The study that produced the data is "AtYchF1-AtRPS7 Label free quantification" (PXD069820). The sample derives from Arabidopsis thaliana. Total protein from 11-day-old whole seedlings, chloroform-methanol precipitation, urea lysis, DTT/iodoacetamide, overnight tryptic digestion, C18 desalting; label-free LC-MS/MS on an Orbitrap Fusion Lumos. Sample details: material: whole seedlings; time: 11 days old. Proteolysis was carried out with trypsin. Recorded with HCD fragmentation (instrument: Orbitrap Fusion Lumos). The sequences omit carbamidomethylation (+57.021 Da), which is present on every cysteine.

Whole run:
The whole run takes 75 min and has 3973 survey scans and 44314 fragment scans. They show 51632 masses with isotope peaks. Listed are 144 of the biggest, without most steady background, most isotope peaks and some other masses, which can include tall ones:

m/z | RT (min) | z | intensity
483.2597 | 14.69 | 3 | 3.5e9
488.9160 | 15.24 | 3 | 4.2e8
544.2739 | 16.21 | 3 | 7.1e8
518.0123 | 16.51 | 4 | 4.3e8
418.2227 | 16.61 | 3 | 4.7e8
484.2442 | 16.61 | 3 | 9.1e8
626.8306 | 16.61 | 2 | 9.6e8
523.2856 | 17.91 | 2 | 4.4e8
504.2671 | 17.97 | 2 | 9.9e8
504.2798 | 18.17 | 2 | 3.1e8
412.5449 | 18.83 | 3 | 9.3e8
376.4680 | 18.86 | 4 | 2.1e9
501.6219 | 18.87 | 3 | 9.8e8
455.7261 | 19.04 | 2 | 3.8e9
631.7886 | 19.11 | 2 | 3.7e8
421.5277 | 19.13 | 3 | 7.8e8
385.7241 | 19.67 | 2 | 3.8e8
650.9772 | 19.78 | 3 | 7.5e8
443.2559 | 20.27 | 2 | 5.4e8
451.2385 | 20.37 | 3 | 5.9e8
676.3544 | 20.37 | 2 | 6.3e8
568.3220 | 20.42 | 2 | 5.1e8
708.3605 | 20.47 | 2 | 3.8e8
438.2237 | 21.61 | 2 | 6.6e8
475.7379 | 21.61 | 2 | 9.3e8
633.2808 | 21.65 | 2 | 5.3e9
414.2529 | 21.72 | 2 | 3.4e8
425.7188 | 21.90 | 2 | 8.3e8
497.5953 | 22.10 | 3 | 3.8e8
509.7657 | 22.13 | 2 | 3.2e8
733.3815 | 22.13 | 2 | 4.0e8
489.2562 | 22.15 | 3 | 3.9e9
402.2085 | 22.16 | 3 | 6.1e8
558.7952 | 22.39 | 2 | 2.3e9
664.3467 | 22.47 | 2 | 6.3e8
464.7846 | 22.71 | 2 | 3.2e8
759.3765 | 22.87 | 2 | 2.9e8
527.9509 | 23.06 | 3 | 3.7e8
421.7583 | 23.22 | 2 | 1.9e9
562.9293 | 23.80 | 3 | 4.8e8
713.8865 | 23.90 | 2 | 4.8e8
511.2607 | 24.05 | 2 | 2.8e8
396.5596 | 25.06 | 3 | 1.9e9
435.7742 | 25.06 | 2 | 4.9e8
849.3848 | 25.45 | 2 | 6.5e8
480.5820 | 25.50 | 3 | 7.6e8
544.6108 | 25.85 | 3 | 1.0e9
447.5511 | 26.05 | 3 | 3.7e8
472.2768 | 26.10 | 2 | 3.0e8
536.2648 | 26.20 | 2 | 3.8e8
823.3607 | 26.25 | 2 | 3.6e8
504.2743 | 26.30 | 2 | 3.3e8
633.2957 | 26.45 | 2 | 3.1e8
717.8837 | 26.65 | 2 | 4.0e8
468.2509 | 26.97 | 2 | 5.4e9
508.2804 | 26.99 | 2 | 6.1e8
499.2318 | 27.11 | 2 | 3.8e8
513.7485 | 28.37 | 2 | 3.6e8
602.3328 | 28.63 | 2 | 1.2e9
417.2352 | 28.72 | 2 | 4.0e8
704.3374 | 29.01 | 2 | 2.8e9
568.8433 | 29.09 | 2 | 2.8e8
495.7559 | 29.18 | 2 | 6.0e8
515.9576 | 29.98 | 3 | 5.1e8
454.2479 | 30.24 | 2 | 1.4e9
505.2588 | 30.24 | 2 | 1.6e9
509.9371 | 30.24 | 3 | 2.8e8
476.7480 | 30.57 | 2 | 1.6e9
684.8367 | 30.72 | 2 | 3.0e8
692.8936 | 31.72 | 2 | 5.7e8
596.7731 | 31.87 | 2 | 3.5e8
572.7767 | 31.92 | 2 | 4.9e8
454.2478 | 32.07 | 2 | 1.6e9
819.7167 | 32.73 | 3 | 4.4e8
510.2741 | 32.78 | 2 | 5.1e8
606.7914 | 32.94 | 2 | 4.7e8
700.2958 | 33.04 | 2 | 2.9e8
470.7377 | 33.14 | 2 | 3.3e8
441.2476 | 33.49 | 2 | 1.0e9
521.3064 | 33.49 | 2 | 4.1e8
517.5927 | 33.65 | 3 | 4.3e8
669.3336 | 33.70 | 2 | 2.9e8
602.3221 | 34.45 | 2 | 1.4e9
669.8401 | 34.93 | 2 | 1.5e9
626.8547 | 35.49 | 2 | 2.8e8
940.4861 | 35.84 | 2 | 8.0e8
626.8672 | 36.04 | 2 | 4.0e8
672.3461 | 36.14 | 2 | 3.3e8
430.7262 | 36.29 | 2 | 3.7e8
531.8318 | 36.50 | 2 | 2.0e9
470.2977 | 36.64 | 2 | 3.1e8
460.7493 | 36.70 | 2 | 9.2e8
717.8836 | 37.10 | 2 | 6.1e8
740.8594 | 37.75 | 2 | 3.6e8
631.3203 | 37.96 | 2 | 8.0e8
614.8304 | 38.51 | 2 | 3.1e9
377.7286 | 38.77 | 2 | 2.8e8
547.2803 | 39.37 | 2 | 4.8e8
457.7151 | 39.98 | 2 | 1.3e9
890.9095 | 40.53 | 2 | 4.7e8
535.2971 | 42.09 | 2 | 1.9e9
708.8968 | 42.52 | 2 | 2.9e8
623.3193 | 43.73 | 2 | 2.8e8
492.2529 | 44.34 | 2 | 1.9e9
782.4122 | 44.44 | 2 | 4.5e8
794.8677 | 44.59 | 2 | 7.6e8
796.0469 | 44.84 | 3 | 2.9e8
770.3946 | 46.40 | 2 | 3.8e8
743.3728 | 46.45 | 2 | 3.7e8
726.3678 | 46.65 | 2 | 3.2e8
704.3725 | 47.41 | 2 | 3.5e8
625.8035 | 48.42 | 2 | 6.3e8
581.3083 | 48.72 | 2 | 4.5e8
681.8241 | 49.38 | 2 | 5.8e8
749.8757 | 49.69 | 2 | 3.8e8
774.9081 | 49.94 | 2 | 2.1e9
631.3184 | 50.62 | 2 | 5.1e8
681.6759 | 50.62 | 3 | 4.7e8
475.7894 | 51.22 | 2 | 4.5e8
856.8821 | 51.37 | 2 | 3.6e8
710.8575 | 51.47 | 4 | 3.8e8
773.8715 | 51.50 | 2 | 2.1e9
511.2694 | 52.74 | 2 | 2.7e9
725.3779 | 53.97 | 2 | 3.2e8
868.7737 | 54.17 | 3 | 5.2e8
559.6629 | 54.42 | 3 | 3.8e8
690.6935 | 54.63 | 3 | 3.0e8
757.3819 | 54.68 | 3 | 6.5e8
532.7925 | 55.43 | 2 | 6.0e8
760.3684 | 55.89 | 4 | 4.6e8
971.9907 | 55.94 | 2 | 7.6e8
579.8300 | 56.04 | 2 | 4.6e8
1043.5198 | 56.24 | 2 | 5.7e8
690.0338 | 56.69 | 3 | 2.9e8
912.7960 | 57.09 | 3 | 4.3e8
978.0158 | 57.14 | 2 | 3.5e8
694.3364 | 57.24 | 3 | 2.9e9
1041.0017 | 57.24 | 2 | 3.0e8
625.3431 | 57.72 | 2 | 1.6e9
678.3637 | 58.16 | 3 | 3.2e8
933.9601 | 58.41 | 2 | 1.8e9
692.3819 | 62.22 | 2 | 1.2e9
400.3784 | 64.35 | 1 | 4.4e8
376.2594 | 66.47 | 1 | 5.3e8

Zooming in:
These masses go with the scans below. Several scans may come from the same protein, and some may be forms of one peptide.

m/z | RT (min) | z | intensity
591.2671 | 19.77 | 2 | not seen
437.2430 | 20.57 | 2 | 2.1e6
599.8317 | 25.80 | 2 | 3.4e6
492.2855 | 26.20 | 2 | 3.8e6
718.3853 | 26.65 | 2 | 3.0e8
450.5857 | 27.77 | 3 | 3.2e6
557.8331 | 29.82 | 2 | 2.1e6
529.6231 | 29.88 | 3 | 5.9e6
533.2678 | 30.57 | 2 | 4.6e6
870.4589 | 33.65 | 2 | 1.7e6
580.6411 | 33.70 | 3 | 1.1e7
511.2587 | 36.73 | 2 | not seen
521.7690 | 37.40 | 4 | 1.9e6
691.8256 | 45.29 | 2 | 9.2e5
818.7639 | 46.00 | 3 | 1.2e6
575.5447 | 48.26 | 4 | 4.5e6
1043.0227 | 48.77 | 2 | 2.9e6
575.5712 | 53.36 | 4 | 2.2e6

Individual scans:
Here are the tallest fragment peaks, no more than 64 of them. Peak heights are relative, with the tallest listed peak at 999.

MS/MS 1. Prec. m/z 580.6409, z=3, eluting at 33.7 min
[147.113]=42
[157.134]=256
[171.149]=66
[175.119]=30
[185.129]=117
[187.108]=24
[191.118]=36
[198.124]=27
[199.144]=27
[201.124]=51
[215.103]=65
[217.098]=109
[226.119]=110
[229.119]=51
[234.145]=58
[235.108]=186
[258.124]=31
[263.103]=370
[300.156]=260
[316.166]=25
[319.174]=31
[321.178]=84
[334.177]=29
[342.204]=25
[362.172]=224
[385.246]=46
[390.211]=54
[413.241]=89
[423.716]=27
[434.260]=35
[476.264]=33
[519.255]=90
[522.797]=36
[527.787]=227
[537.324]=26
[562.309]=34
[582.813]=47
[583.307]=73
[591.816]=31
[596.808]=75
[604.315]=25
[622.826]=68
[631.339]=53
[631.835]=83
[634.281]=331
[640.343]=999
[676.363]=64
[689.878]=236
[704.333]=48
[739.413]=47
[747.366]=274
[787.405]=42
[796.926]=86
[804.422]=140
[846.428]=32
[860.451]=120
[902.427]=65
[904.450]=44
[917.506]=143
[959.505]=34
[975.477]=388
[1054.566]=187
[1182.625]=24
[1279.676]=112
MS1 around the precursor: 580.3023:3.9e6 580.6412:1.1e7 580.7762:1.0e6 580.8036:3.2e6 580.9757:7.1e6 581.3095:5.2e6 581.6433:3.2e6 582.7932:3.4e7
Proposed sequence: FDVVPQHIQNQLSSK
Estimated probability: 0.99
Source protein: Elongation factor G, chloroplastic (CPEFG, Q9SI75)
Ion assignments: y1 +K (147.113); y2 +S (234.145); y3 +S (321.178); y4 +L (434.260); y6 +NQ (676.363); y7 +Q (804.422); y8 +I (917.506); y9 +H (1054.566); y9²⁺ (527.787); y10 +Q (1182.625); y10²⁺ (591.816); y11 +P (1279.676); y11²⁺ (640.343); y12²⁺ +V (689.878); y13²⁺ +V (739.413); y14²⁺ +D (796.926); b2 +FD (263.103); b3 +V (362.172); y10-H2O²⁺ (582.813); y10-NH3²⁺ (583.307); y11-H2O²⁺ (631.339); y11-NH3²⁺ (631.835); a2 (235.108); a3 (334.177); internal VV-CO (171.149); internal DV-CO (187.108); internal PQ-CO (198.124); internal VV (199.144); internal LS (201.124); internal DV (215.103); internal PQ (226.119); internal PQHI (476.264)
Likely interfering peptide: AIDLIDEAGSR (2+, m/z 580.30): y1 (175.119); b2 (185.129); b3 (300.156); y3 (319.174); y4 (390.211); b4 (413.241); y5 (519.255); y6 (634.281); y7 (747.366); y8 (860.451); y9 (975.477)

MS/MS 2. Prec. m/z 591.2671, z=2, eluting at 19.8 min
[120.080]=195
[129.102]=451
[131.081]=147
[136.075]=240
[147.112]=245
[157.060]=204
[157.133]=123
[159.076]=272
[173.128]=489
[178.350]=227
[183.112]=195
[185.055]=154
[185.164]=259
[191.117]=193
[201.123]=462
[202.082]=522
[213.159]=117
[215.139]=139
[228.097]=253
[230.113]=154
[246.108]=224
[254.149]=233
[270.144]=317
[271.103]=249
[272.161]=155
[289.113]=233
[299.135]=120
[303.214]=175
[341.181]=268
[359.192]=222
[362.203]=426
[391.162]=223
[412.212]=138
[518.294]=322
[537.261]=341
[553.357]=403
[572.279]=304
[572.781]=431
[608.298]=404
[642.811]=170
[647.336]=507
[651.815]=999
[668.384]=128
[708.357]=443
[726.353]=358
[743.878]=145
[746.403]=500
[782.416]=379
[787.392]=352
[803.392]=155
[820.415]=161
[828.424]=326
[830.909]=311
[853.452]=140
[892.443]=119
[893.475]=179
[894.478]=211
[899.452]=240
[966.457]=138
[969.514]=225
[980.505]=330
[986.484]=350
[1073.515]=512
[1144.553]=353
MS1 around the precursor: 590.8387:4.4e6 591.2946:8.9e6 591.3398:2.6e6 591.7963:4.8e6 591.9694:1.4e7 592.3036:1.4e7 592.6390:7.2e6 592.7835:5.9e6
Proposed sequence: no reliable match
Seems to contain ions of: SNSFVEGVSQK (2+, m/z 591.29): y1 (147.112); b2 (202.082); b3 (289.113); y3 (362.203); y5 (518.294); y6 (647.336); y7 (746.403); y8 (893.475); y9 (980.505)

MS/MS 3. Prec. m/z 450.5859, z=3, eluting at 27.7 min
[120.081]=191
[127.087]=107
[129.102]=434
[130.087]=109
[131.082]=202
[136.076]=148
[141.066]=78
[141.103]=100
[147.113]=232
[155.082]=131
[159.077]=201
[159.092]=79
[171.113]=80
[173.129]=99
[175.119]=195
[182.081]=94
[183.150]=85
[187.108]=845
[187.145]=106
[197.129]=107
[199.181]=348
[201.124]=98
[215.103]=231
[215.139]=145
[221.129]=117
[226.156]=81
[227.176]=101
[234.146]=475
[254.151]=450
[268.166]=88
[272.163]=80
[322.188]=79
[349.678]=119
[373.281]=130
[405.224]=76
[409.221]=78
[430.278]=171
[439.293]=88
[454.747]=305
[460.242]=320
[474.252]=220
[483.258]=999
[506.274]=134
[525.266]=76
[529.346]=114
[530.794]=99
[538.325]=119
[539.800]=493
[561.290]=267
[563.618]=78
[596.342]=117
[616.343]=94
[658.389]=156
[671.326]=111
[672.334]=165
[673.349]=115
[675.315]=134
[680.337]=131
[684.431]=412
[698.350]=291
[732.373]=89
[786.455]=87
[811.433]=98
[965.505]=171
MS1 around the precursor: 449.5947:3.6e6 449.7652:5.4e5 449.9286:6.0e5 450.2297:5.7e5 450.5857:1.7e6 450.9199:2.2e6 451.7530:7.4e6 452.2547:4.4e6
Proposed sequence: GTLLGPLHTPESK
Estimated probability: 0.99
Source protein: Aldehyde dehydrogenase family 7 member B4 (ALDH7B4, Q9SYG7)
Ion assignments: y1 +K (147.113); y2 +S (234.146); y4 +PE (460.242); y5 +T (561.290); y6 +H (698.350); y6²⁺ (349.678); y7 +L (811.433); y8²⁺ +P (454.747); y9 +G (965.505); y9²⁺ (483.258); y10²⁺ +L (539.800); y11²⁺ +L (596.342); b2 +GT (159.077); b3 +L (272.163); y1-H2O (129.102); y1-NH3 (130.087); y6-H2O (680.337); y9-H2O²⁺ (474.252); y10-H2O²⁺ (530.794); b2-H2O (141.066); b3-H2O (254.151); a2 (131.082); internal GP-CO (127.087); internal GP (155.082); internal LG (171.113); internal TL-CO (187.145); internal TL-H2O (197.129); internal LL-CO (199.181); internal TL (215.139); internal LL (227.176); internal LGP (268.166); internal GPLH (405.224)

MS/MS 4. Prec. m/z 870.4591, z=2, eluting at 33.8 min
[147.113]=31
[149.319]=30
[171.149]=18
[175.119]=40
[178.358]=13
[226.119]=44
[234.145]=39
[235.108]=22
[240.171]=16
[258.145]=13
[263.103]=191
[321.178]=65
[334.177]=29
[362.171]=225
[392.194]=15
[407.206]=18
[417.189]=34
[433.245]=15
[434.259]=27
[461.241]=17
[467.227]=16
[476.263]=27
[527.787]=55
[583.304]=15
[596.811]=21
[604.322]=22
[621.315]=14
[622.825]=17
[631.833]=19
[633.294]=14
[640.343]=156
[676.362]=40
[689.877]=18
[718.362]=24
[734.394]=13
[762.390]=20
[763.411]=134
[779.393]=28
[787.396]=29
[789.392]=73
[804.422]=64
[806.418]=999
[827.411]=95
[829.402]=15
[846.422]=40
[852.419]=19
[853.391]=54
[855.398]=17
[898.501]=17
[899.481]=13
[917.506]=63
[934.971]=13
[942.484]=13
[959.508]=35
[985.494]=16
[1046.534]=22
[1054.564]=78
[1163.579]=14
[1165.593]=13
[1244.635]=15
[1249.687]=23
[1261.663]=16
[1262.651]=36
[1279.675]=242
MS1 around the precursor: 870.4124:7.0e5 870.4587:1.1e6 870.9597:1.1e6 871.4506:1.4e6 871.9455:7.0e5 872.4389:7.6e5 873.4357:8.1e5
The same neutral mass as scan 1, in a different charge state and at about the same time. Shared peaks include scan 1's y6, y7, y8, y9, y9²⁺, y11, y11²⁺ and y12²⁺.
Proposed sequence: FDVVPQHIQNQLSSK
Estimated probability: 0.99
Source protein: Elongation factor G, chloroplastic (CPEFG, Q9SI75)
Ion assignments: y1 +K (147.113); y2 +S (234.145); y3 +S (321.178); y4 +L (434.259); y6 +NQ (676.362); y7 +Q (804.422); y8 +I (917.506); y9 +H (1054.564); y9²⁺ (527.787); y11 +PQ (1279.675); y11²⁺ (640.343); y12²⁺ +V (689.877); b2 +FD (263.103); b3 +V (362.171); b4 +V (461.241); y7-NH3 (787.396); y10-NH3 (1165.593); y10-NH3²⁺ (583.304); y11-H2O (1261.663); y11-NH3 (1262.651); y11-NH3²⁺ (631.833); b9-H2O (1046.534); a2 (235.108); a3 (334.177); a4 (433.245); internal PQ (226.119); internal PQHI (476.263); internal PQHIQ (604.322); internal PQHIQN (718.362)

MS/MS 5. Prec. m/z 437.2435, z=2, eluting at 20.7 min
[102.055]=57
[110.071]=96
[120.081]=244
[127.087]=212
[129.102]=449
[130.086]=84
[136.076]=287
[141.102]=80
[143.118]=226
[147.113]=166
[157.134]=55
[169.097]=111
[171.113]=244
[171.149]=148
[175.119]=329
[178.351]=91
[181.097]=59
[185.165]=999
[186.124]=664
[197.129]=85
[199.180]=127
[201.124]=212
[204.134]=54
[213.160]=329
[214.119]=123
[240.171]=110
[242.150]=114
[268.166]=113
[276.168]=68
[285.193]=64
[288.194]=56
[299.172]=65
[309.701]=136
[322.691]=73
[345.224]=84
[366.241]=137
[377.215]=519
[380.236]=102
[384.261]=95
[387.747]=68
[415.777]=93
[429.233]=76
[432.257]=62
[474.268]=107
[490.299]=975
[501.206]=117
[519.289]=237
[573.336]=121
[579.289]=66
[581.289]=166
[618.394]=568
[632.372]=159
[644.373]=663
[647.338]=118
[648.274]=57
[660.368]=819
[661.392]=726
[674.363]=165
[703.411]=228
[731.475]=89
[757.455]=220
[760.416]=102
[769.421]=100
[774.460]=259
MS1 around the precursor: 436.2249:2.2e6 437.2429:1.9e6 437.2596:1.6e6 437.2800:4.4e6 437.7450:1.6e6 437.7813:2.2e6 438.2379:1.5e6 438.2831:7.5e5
Proposed sequence: NVSVELGR
Estimated probability: 0.99
Source protein: NAD(P)-binding Rossmann-fold superfamily protein (At4g20750, A0A1P8B7H4)
Ion assignments: y1 +R (175.119); y3 +LG (345.224); y4 +E (474.268); y5 +V (573.336); y6 +S (660.368); b2 +NV (214.119); a2 (186.124); imm. E (102.055)

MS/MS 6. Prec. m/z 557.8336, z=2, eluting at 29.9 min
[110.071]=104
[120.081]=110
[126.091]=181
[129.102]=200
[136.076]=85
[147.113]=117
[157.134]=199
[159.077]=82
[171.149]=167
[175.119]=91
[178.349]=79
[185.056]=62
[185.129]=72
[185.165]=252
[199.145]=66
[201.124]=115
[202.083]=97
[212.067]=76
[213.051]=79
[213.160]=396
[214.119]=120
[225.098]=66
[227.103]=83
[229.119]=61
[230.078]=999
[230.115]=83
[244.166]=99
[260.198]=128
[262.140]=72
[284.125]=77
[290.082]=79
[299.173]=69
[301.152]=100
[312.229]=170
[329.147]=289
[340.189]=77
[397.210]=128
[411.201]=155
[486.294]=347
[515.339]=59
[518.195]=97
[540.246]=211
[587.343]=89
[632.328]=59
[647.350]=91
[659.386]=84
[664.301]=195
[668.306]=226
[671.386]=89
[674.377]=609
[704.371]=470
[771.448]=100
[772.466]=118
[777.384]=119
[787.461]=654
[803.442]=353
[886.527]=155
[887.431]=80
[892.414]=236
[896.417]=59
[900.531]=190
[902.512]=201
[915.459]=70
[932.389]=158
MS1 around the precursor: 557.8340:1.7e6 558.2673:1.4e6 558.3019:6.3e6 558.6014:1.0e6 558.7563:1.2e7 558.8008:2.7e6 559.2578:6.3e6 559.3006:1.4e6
Proposed sequence: VLVVGGTGSLGR
Estimated probability: 0.90
Source protein: Pinoresinol reductase 2 (PRR2, Q9SVP6)
Ion assignments: y1 +R (175.119); y7 (647.350); y8 +G (704.371); y9 +V (803.442); y10 +V (902.512); b2 +VL (213.160); b3 +V (312.229); a2 (185.165)
Likely interfering peptide: DNVISTPEIK (2+, m/z 558.30): y1 (147.113); b2 (230.078); y2 (260.198); b3 (329.147); y4 (486.294); y5 (587.343); y6 (674.377); y7 (787.461); y8 (886.527)

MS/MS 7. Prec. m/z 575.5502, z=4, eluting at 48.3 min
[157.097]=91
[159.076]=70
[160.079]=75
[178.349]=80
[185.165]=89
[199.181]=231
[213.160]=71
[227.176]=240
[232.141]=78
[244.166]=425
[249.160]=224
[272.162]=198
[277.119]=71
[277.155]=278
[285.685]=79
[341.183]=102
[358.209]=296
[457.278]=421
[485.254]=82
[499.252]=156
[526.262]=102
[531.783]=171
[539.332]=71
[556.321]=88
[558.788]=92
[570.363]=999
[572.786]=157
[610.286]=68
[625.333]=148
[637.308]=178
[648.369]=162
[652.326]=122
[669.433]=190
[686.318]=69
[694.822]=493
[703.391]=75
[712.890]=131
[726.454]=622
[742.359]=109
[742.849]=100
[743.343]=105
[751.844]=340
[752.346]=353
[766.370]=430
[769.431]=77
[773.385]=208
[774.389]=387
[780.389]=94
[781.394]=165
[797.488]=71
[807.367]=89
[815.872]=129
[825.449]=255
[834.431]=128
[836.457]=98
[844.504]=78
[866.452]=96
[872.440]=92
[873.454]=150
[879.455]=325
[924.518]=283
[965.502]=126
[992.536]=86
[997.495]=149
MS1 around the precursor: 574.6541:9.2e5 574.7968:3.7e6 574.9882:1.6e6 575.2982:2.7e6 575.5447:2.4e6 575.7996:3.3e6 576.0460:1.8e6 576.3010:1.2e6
Proposed sequence: no reliable match

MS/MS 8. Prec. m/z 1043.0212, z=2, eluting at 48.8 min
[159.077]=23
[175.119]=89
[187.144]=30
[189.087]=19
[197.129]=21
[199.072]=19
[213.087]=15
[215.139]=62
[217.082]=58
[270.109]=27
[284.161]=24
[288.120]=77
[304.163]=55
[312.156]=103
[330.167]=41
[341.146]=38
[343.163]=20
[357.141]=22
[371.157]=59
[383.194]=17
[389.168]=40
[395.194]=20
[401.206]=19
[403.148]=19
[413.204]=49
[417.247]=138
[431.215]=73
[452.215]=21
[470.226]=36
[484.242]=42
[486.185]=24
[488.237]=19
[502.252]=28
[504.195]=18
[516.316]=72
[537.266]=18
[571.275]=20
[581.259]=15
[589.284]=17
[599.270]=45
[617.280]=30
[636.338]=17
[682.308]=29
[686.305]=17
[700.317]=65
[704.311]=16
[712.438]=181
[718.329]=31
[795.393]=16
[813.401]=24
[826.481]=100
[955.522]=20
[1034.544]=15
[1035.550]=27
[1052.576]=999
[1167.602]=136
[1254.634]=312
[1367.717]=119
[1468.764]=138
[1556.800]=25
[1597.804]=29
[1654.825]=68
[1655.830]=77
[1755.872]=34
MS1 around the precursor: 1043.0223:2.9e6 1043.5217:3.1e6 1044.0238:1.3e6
Proposed sequence: DTITGETLSDPENPVVLER
Estimated probability: 0.99
Source protein: Elongation factor G, chloroplastic (CPEFG, Q9SI75)
Ion assignments: y1 +R (175.119); y2 +E (304.163); y3 +L (417.247); y4 +V (516.316); y6 +PV (712.438); y7 +N (826.481); y8 +E (955.522); y9 +P (1052.576); y10 +D (1167.602); y11 +S (1254.634); y12 +L (1367.717); y13 +T (1468.764); y14 +E (1597.804); y15 +G (1654.825); y16 +T (1755.872); b2 +DT (217.082); b3 +I (330.167); b4 +T (431.215); b5 +G (488.237); b6 +E (617.280); b7 +T (718.329); y9-NH3 (1035.550); b2-H2O (199.072); b3-H2O (312.156); b4-H2O (413.204); b5-H2O (470.226); b6-H2O (599.270); b7-H2O (700.317); b8-H2O (813.401); a2 (189.087); a6 (589.284); internal TG (159.077); internal TI-CO (187.144); internal PV (197.129); internal DP (213.087); internal TI (215.139); internal TGE-H2O (270.109); internal TGE (288.120); internal PEN (341.146); internal TGET (389.168); internal ITGE (401.206); internal PENPV (537.266); internal PENPVV (636.338); y15+i (1655.830)

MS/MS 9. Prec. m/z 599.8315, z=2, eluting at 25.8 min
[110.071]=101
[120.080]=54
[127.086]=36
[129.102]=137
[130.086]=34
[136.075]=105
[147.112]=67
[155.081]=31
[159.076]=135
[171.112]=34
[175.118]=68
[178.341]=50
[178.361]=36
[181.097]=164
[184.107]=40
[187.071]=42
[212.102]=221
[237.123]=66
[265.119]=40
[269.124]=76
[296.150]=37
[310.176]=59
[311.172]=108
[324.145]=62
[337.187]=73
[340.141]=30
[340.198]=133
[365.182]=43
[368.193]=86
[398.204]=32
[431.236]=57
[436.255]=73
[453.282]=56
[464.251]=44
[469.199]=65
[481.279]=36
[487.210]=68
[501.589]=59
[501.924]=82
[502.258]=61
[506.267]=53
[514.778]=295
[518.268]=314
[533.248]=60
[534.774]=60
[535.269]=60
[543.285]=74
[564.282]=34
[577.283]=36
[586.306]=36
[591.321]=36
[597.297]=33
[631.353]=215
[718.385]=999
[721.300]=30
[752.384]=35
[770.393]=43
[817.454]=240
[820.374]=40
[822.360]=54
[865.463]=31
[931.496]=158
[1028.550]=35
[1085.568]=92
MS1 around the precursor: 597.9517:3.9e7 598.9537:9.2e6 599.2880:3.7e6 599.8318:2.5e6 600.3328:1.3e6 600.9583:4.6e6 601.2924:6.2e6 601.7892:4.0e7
Proposed sequence: IGPNVSISANAR
Estimated probability: 0.99
Source protein: Uncharacterized protein (AN1_LOCUS6532, A0A654EU67)
Ion assignments: y1 +R (175.118); y4 +ANA (431.236); y5 +S (518.268); y6 +I (631.353); y7 +S (718.385); y8 +V (817.454); y9 +N (931.496); y10 +P (1028.550); y10²⁺ (514.778); y11 +G (1085.568); y11²⁺ (543.285); b2 +IG (171.112); b5 +PNV (481.279); y10-NH3²⁺ (506.267); y11-NH3²⁺ (534.774); b4-NH3 (365.182); b5-NH3 (464.251); a5 (453.282); precursor-NH3²⁺ (591.321); internal GP-CO (127.086); internal GP (155.081); internal SA (159.076); internal PN-CO (184.107); internal PN (212.102); internal GPN (269.124); internal PNV (311.172); internal GPNV (368.193); internal PNVS (398.204)

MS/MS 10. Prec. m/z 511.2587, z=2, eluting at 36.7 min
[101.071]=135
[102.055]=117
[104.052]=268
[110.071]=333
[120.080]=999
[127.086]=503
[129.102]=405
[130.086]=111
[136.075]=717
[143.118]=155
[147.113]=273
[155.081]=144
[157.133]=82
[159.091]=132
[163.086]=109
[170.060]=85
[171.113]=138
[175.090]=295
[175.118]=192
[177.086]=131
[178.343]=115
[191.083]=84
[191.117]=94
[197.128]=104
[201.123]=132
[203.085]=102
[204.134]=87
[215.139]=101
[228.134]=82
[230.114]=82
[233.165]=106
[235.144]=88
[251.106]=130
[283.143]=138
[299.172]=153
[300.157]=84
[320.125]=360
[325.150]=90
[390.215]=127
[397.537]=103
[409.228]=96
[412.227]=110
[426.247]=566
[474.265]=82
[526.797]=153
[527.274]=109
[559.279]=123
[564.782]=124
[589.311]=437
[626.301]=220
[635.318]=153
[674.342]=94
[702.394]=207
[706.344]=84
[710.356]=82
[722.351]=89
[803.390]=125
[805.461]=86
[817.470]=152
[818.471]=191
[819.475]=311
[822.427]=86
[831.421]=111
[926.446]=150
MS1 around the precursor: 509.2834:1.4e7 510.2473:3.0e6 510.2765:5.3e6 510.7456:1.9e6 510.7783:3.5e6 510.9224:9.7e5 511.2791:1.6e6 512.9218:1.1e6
Proposed sequence: DGFLYPPGR
Estimated probability: 0.98
Source protein: T20H2.2 protein (T20H2.2, Q9LNU5)
Ion assignments: y1 +R (175.118); y4 +PPG (426.247); y5 +Y (589.311); y6 +L (702.394); b3 +DGF (320.125); imm. F (120.080); imm. Y (136.075)

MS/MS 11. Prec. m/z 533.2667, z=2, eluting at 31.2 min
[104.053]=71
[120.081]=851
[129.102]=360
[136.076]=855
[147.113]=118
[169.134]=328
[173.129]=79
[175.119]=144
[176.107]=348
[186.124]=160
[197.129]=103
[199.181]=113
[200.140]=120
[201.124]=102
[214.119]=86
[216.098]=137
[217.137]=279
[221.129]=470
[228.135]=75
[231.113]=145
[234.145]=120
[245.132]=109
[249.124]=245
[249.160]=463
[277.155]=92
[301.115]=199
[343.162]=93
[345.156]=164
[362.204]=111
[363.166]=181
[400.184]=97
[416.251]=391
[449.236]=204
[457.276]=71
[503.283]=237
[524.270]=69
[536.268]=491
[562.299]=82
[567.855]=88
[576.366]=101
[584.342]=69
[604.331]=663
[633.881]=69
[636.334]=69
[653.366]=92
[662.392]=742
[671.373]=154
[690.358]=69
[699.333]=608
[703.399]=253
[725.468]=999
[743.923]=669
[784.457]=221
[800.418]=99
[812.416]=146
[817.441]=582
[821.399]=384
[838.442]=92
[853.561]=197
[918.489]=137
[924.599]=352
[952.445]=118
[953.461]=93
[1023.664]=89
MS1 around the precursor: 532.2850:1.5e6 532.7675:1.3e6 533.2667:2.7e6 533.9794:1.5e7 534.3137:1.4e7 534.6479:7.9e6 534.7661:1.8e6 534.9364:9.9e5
Proposed sequence: LMMQTWGAK
Estimated probability: 0.90
Source protein: tryptophan synthase (AXX17_At5g35860, A0A178UFQ0)
Ion assignments: y1 +K (147.113); y5 (562.299); y6 +Q (690.358); y7 +M (821.399); y8 +M (952.445); b2 +LM (245.132); y1-H2O (129.102); y2-H2O (200.140); y2-NH3 (201.124); a2 (217.137); imm. M (104.053)
Likely interfering peptide: LKNDISLLYSSGASK (3+, m/z 532.63): y2 (234.145); y4 (362.204); y5 (449.236); y6 (536.268); b5 (584.342); b6 (671.373); y7 (699.333); b7 (784.457); y8 (812.416)

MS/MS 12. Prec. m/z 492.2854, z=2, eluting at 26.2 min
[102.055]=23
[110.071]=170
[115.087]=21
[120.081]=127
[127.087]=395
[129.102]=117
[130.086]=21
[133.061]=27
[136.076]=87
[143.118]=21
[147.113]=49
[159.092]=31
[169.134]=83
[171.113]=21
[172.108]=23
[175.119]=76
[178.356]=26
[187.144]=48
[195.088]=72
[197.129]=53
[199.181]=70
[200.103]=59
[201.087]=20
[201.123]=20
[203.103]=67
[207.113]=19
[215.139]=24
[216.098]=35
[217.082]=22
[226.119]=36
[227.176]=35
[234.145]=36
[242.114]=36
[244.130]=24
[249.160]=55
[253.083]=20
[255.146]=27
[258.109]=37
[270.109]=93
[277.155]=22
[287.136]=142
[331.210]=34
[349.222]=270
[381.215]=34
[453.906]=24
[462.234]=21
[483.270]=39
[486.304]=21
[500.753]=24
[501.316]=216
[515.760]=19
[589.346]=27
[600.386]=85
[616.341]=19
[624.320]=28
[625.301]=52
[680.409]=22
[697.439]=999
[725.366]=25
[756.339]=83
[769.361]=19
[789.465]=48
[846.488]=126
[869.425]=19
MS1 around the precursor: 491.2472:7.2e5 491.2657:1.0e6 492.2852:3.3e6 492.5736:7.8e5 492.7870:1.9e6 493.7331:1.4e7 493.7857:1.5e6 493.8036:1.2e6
Proposed sequence: unassigned

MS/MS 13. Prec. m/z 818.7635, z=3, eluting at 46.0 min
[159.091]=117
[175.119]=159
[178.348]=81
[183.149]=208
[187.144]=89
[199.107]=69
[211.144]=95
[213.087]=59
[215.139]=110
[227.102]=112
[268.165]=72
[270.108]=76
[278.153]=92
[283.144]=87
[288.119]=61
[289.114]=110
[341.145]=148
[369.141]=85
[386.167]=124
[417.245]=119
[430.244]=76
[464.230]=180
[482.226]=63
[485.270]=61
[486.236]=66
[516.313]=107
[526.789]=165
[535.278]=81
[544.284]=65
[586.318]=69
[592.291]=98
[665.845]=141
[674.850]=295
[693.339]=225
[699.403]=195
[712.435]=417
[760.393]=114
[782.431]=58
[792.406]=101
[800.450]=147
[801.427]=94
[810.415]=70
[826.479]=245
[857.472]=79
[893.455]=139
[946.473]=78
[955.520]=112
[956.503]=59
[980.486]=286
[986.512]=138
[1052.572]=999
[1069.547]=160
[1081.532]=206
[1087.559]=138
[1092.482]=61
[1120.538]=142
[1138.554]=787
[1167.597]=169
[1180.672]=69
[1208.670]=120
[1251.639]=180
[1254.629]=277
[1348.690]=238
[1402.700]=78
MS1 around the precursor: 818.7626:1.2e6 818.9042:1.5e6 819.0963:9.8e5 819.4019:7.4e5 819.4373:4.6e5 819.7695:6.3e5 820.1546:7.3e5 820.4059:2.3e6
Relative to scan 8, the neutral mass is about 369.24 Da heavier. Recurring here: that scan's y3, y4, y6, y7, y8, y9, y10 and y11. Moved by the same mass: scan 8's b2 to 586.318 (b6 here), b3 to 699.403 (b7 here), b4 to 800.450 (b8 here), b5 to 857.472 (b9 here), b6 to 986.512 (b10 here).
Proposed sequence: AGLKDTITGETLSDPENPVVLER
Estimated probability: 0.99
Source protein: Elongation factor G, chloroplastic (CPEFG, Q9SI75)
Ion assignments: y1 +R (175.119); y3 +LE (417.245); y4 +V (516.313); y6 +PV (712.435); y7 +N (826.479); y8 +E (955.520); y9 +P (1052.572); y9²⁺ (526.789); y10 +D (1167.597); y11 +S (1254.629); b5 (485.270); b6 +T (586.318); b7 +I (699.403); b8 +T (800.450); b9 +G (857.472); b10 +E (986.512); b11 +T (1087.559); b11²⁺ (544.284); b14 +LSD (1402.700); b11-H2O (1069.547); b11-H2O²⁺ (535.278); b14-NH3²⁺ (693.339); internal TI-CO (187.144); internal PE-CO (199.107); internal DP (213.087); internal TI (215.139); internal PE (227.102); internal TGE-H2O (270.108); internal TGE (288.119); internal PEN (341.145)

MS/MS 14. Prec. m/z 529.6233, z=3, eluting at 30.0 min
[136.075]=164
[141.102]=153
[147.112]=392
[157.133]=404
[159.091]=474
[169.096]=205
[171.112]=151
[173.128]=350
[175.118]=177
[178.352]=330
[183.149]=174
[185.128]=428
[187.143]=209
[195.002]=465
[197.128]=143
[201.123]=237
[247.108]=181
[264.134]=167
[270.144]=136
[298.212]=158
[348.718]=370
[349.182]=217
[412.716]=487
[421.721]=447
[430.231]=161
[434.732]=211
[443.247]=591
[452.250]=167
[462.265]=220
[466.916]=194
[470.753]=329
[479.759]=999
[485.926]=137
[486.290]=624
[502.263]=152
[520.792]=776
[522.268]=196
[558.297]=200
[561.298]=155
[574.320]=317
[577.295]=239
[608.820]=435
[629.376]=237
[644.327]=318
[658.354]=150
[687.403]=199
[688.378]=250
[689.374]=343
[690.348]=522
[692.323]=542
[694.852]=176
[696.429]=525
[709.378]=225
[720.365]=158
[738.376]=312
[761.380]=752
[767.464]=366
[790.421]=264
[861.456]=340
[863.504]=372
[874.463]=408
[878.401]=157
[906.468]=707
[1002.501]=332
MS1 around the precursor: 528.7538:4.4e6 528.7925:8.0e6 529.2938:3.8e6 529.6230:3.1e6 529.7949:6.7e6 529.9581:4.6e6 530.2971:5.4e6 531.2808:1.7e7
Proposed sequence: LGTVTLGNSYHSPLK
Estimated probability: 0.90
Source protein: T20H2.2 protein (T20H2.2, Q9LNU5)
Ion assignments: y1 +K (147.112); y9 (1002.501); y10²⁺ +L (558.297); y11²⁺ +T (608.820); y12²⁺ +V (658.354); b2 +LG (171.112); imm. Y (136.075)

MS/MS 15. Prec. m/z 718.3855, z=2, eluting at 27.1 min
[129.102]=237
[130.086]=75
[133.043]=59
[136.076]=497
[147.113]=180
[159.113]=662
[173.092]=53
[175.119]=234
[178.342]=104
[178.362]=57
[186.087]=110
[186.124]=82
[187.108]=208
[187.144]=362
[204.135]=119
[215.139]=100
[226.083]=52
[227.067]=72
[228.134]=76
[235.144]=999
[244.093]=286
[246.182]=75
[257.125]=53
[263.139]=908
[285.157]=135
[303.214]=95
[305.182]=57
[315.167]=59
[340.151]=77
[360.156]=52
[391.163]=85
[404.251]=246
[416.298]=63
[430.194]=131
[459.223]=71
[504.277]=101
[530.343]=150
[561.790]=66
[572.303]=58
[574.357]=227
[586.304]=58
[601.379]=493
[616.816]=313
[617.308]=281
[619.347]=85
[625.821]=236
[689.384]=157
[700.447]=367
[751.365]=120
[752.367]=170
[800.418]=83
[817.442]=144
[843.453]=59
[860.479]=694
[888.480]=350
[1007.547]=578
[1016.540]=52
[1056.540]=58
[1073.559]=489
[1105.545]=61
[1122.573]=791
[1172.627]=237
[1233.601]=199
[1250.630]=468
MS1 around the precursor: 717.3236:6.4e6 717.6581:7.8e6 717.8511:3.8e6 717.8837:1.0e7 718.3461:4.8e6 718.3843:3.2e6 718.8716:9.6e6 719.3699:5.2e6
Proposed sequence: unassigned
Seems to contain ions of: VYVGQAQDGISAVK (2+, m/z 717.88): y1 (147.113); y2 (246.182); b2 (263.139); y4 (404.251); y6 (574.357); y7 (689.384); y8 (817.442); y9 (888.480); y10 (1016.540); y11 (1073.559); y12 (1172.627)

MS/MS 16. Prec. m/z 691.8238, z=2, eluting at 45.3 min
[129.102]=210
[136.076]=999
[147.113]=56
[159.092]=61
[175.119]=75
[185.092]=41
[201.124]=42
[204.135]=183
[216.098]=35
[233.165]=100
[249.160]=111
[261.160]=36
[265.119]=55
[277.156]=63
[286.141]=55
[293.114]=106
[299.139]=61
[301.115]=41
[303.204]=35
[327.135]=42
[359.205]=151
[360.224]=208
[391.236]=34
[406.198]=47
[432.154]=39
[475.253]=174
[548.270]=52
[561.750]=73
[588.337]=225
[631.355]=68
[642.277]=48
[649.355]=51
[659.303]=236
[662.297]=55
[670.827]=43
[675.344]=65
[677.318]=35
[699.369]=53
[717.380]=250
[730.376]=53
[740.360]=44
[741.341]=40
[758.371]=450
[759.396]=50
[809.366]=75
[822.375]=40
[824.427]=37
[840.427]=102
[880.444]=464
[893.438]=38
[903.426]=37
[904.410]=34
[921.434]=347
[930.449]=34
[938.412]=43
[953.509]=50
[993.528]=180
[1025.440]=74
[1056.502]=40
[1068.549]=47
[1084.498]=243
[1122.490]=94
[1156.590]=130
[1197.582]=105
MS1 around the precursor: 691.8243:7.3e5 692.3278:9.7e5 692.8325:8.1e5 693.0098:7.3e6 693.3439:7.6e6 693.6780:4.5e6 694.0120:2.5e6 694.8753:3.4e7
Proposed sequence: FLPSEFGMDPSR
Estimated probability: 0.90
Source protein: Pinoresinol reductase 2 (PRR2, Q9SVP6)
Ion assignments: y1 +R (175.119); y3 +PS (359.205); y6 +GMD (662.297); y7 +F (809.366); y8 +E (938.412); y9 +S (1025.440); y10 +P (1122.490); y10²⁺ (561.750); b2 +FL (261.160); a2 (233.165)

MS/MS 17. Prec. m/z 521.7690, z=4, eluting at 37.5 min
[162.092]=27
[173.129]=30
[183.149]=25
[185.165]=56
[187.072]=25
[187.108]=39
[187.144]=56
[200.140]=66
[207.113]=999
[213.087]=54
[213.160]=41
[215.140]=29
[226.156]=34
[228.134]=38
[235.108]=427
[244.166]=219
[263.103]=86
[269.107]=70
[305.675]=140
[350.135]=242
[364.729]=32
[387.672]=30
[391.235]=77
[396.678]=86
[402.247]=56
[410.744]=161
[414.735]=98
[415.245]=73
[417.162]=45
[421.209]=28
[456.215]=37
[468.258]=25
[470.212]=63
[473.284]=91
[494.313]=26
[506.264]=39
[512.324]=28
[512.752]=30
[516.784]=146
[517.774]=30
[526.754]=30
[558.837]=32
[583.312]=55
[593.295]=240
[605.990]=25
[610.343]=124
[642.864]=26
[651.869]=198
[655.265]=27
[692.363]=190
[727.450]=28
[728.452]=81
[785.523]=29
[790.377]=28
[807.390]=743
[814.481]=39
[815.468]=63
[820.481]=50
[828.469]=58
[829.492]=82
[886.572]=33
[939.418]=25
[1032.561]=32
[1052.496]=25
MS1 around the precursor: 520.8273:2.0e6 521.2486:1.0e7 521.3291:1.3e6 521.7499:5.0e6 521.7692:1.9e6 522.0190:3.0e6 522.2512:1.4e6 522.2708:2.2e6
Proposed sequence: MHTLGHDFIPDPIHAGGLR
Estimated probability: 0.99
Source protein: tryptophan synthase (AXX17_At5g35860, A0A178UFQ0)
Ion assignments: y4 (402.247); y5 +A (473.284); y6 +H (610.343); y6²⁺ (305.675); y8 +PI (820.481); y8²⁺ (410.744); y9²⁺ +D (468.258); y10 +P (1032.561); y10²⁺ (516.784); y17³⁺ (605.990); b2 +MH (269.107); b7²⁺ (396.678); b8 +F (939.418); b8²⁺ (470.212); b9 +I (1052.496); b9²⁺ (526.754); b7-H2O²⁺ (387.672)
Likely interfering peptide: SFDVSDFPK (2+, m/z 521.25): b2 (235.108); y2 (244.166); b3 (350.135); y3 (391.235); y4 (506.264); y5 (593.295); y6 (692.363); y7 (807.390)

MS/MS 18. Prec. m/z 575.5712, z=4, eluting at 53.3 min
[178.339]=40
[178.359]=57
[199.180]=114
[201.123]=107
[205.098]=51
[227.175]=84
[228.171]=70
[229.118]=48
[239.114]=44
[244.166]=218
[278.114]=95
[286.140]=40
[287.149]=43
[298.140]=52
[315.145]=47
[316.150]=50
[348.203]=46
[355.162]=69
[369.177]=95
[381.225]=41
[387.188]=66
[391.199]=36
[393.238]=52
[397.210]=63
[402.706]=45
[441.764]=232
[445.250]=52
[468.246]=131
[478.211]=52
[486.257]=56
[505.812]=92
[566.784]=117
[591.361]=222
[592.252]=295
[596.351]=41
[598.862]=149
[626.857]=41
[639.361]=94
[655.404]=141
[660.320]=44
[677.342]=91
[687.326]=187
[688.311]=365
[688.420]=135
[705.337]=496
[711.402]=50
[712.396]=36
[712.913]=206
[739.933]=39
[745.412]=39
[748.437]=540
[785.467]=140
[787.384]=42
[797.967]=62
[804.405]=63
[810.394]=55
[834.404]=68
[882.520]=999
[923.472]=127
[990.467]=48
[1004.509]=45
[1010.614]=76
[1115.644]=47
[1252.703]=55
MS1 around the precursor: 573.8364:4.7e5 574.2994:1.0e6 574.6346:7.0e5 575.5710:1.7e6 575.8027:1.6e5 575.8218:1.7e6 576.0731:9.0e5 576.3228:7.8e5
Proposed sequence: QWYNLVADLSVKPPPPLHPK
Estimated probability: 0.99
Source protein: tryptophan synthase (AXX17_At5g35860, A0A178UFQ0)
Ion assignments: y2 +PK (244.166); y3 +H (381.225); y5 +PL (591.361); y6 +P (688.420); y7 +P (785.467); y7²⁺ (393.238); y8 +P (882.520); y8²⁺ (441.764); y9 +K (1010.614); y9²⁺ (505.812); y11²⁺ +SV (598.862); y12²⁺ +L (655.404); y13²⁺ +D (712.913); y14²⁺ +A (748.437); y15²⁺ +V (797.967); b2 +QW (315.145); b3 +Y (478.211); b4 +N (592.252); b5 +L (705.337); b6 +V (804.405); b8 +AD (990.467); b5-H2O (687.326); b5-NH3 (688.311); b6-NH3 (787.384); a2 (287.149); a5 (677.342); internal LS (201.123); internal VK (228.171); internal DL (229.118); internal YN (278.114); internal VAD (286.140); internal DLS-H2O (298.140); internal DLS (316.150); internal PLH (348.203); internal ADLS (387.188); internal YNL (391.199); internal PPPPLH (639.361)

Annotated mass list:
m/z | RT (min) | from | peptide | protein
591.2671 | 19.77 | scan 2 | not assigned | -
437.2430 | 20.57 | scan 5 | NVSVELGR | NAD(P)-binding Rossmann-fold superfamily protein (A0A1P8B7H4)
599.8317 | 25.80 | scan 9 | IGPNVSISANAR | Uncharacterized protein (A0A654EU67)
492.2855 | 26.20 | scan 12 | not assigned | -
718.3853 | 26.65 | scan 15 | not assigned | -
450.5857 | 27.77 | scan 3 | GTLLGPLHTPESK | ALDH7B4
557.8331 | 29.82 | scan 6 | VLVVGGTGSLGR | PRR2
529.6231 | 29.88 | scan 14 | LGTVTLGNSYHSPLK | T20H2.2
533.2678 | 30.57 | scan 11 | LMMQTWGAK | tryptophan synthase (A0A178UFQ0)
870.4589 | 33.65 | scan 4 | FDVVPQHIQNQLSSK | CPEFG
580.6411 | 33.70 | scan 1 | FDVVPQHIQNQLSSK | CPEFG
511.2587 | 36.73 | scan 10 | DGFLYPPGR | T20H2.2
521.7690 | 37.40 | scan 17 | MHTLGHDFIPDPIHAGGLR | tryptophan synthase (A0A178UFQ0)
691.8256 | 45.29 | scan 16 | FLPSEFGMDPSR | PRR2
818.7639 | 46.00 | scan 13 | AGLKDTITGETLSDPENPVVLER | CPEFG
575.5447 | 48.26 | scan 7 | not assigned | -
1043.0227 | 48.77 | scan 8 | DTITGETLSDPENPVVLER | CPEFG
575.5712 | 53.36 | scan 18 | QWYNLVADLSVKPPPPLHPK | tryptophan synthase (A0A178UFQ0)

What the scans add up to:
- Scans 1, 4, 8 and 13: 3 peptides of Elongation factor G, chloroplastic (CPEFG, Q9SI75). These scans cover residues 465-487 and 763-777 of its 783 residues.
- Scans 6 and 16: 2 peptides of Pinoresinol reductase 2 (PRR2, Q9SVP6). These scans cover residues 12-23 and 118-129 of its 317 residues.
- Scans 10 and 14: 2 peptides of T20H2.2 protein (T20H2.2, Q9LNU5). These scans cover residues 28-36 and 141-155 of its 538 residues.
- Scans 11, 17 and 18: 3 peptides of tryptophan synthase (AXX17_At5g35860, A0A178UFQ0). These scans cover residues 70-89, 226-234 and 375-393 of its 506 residues.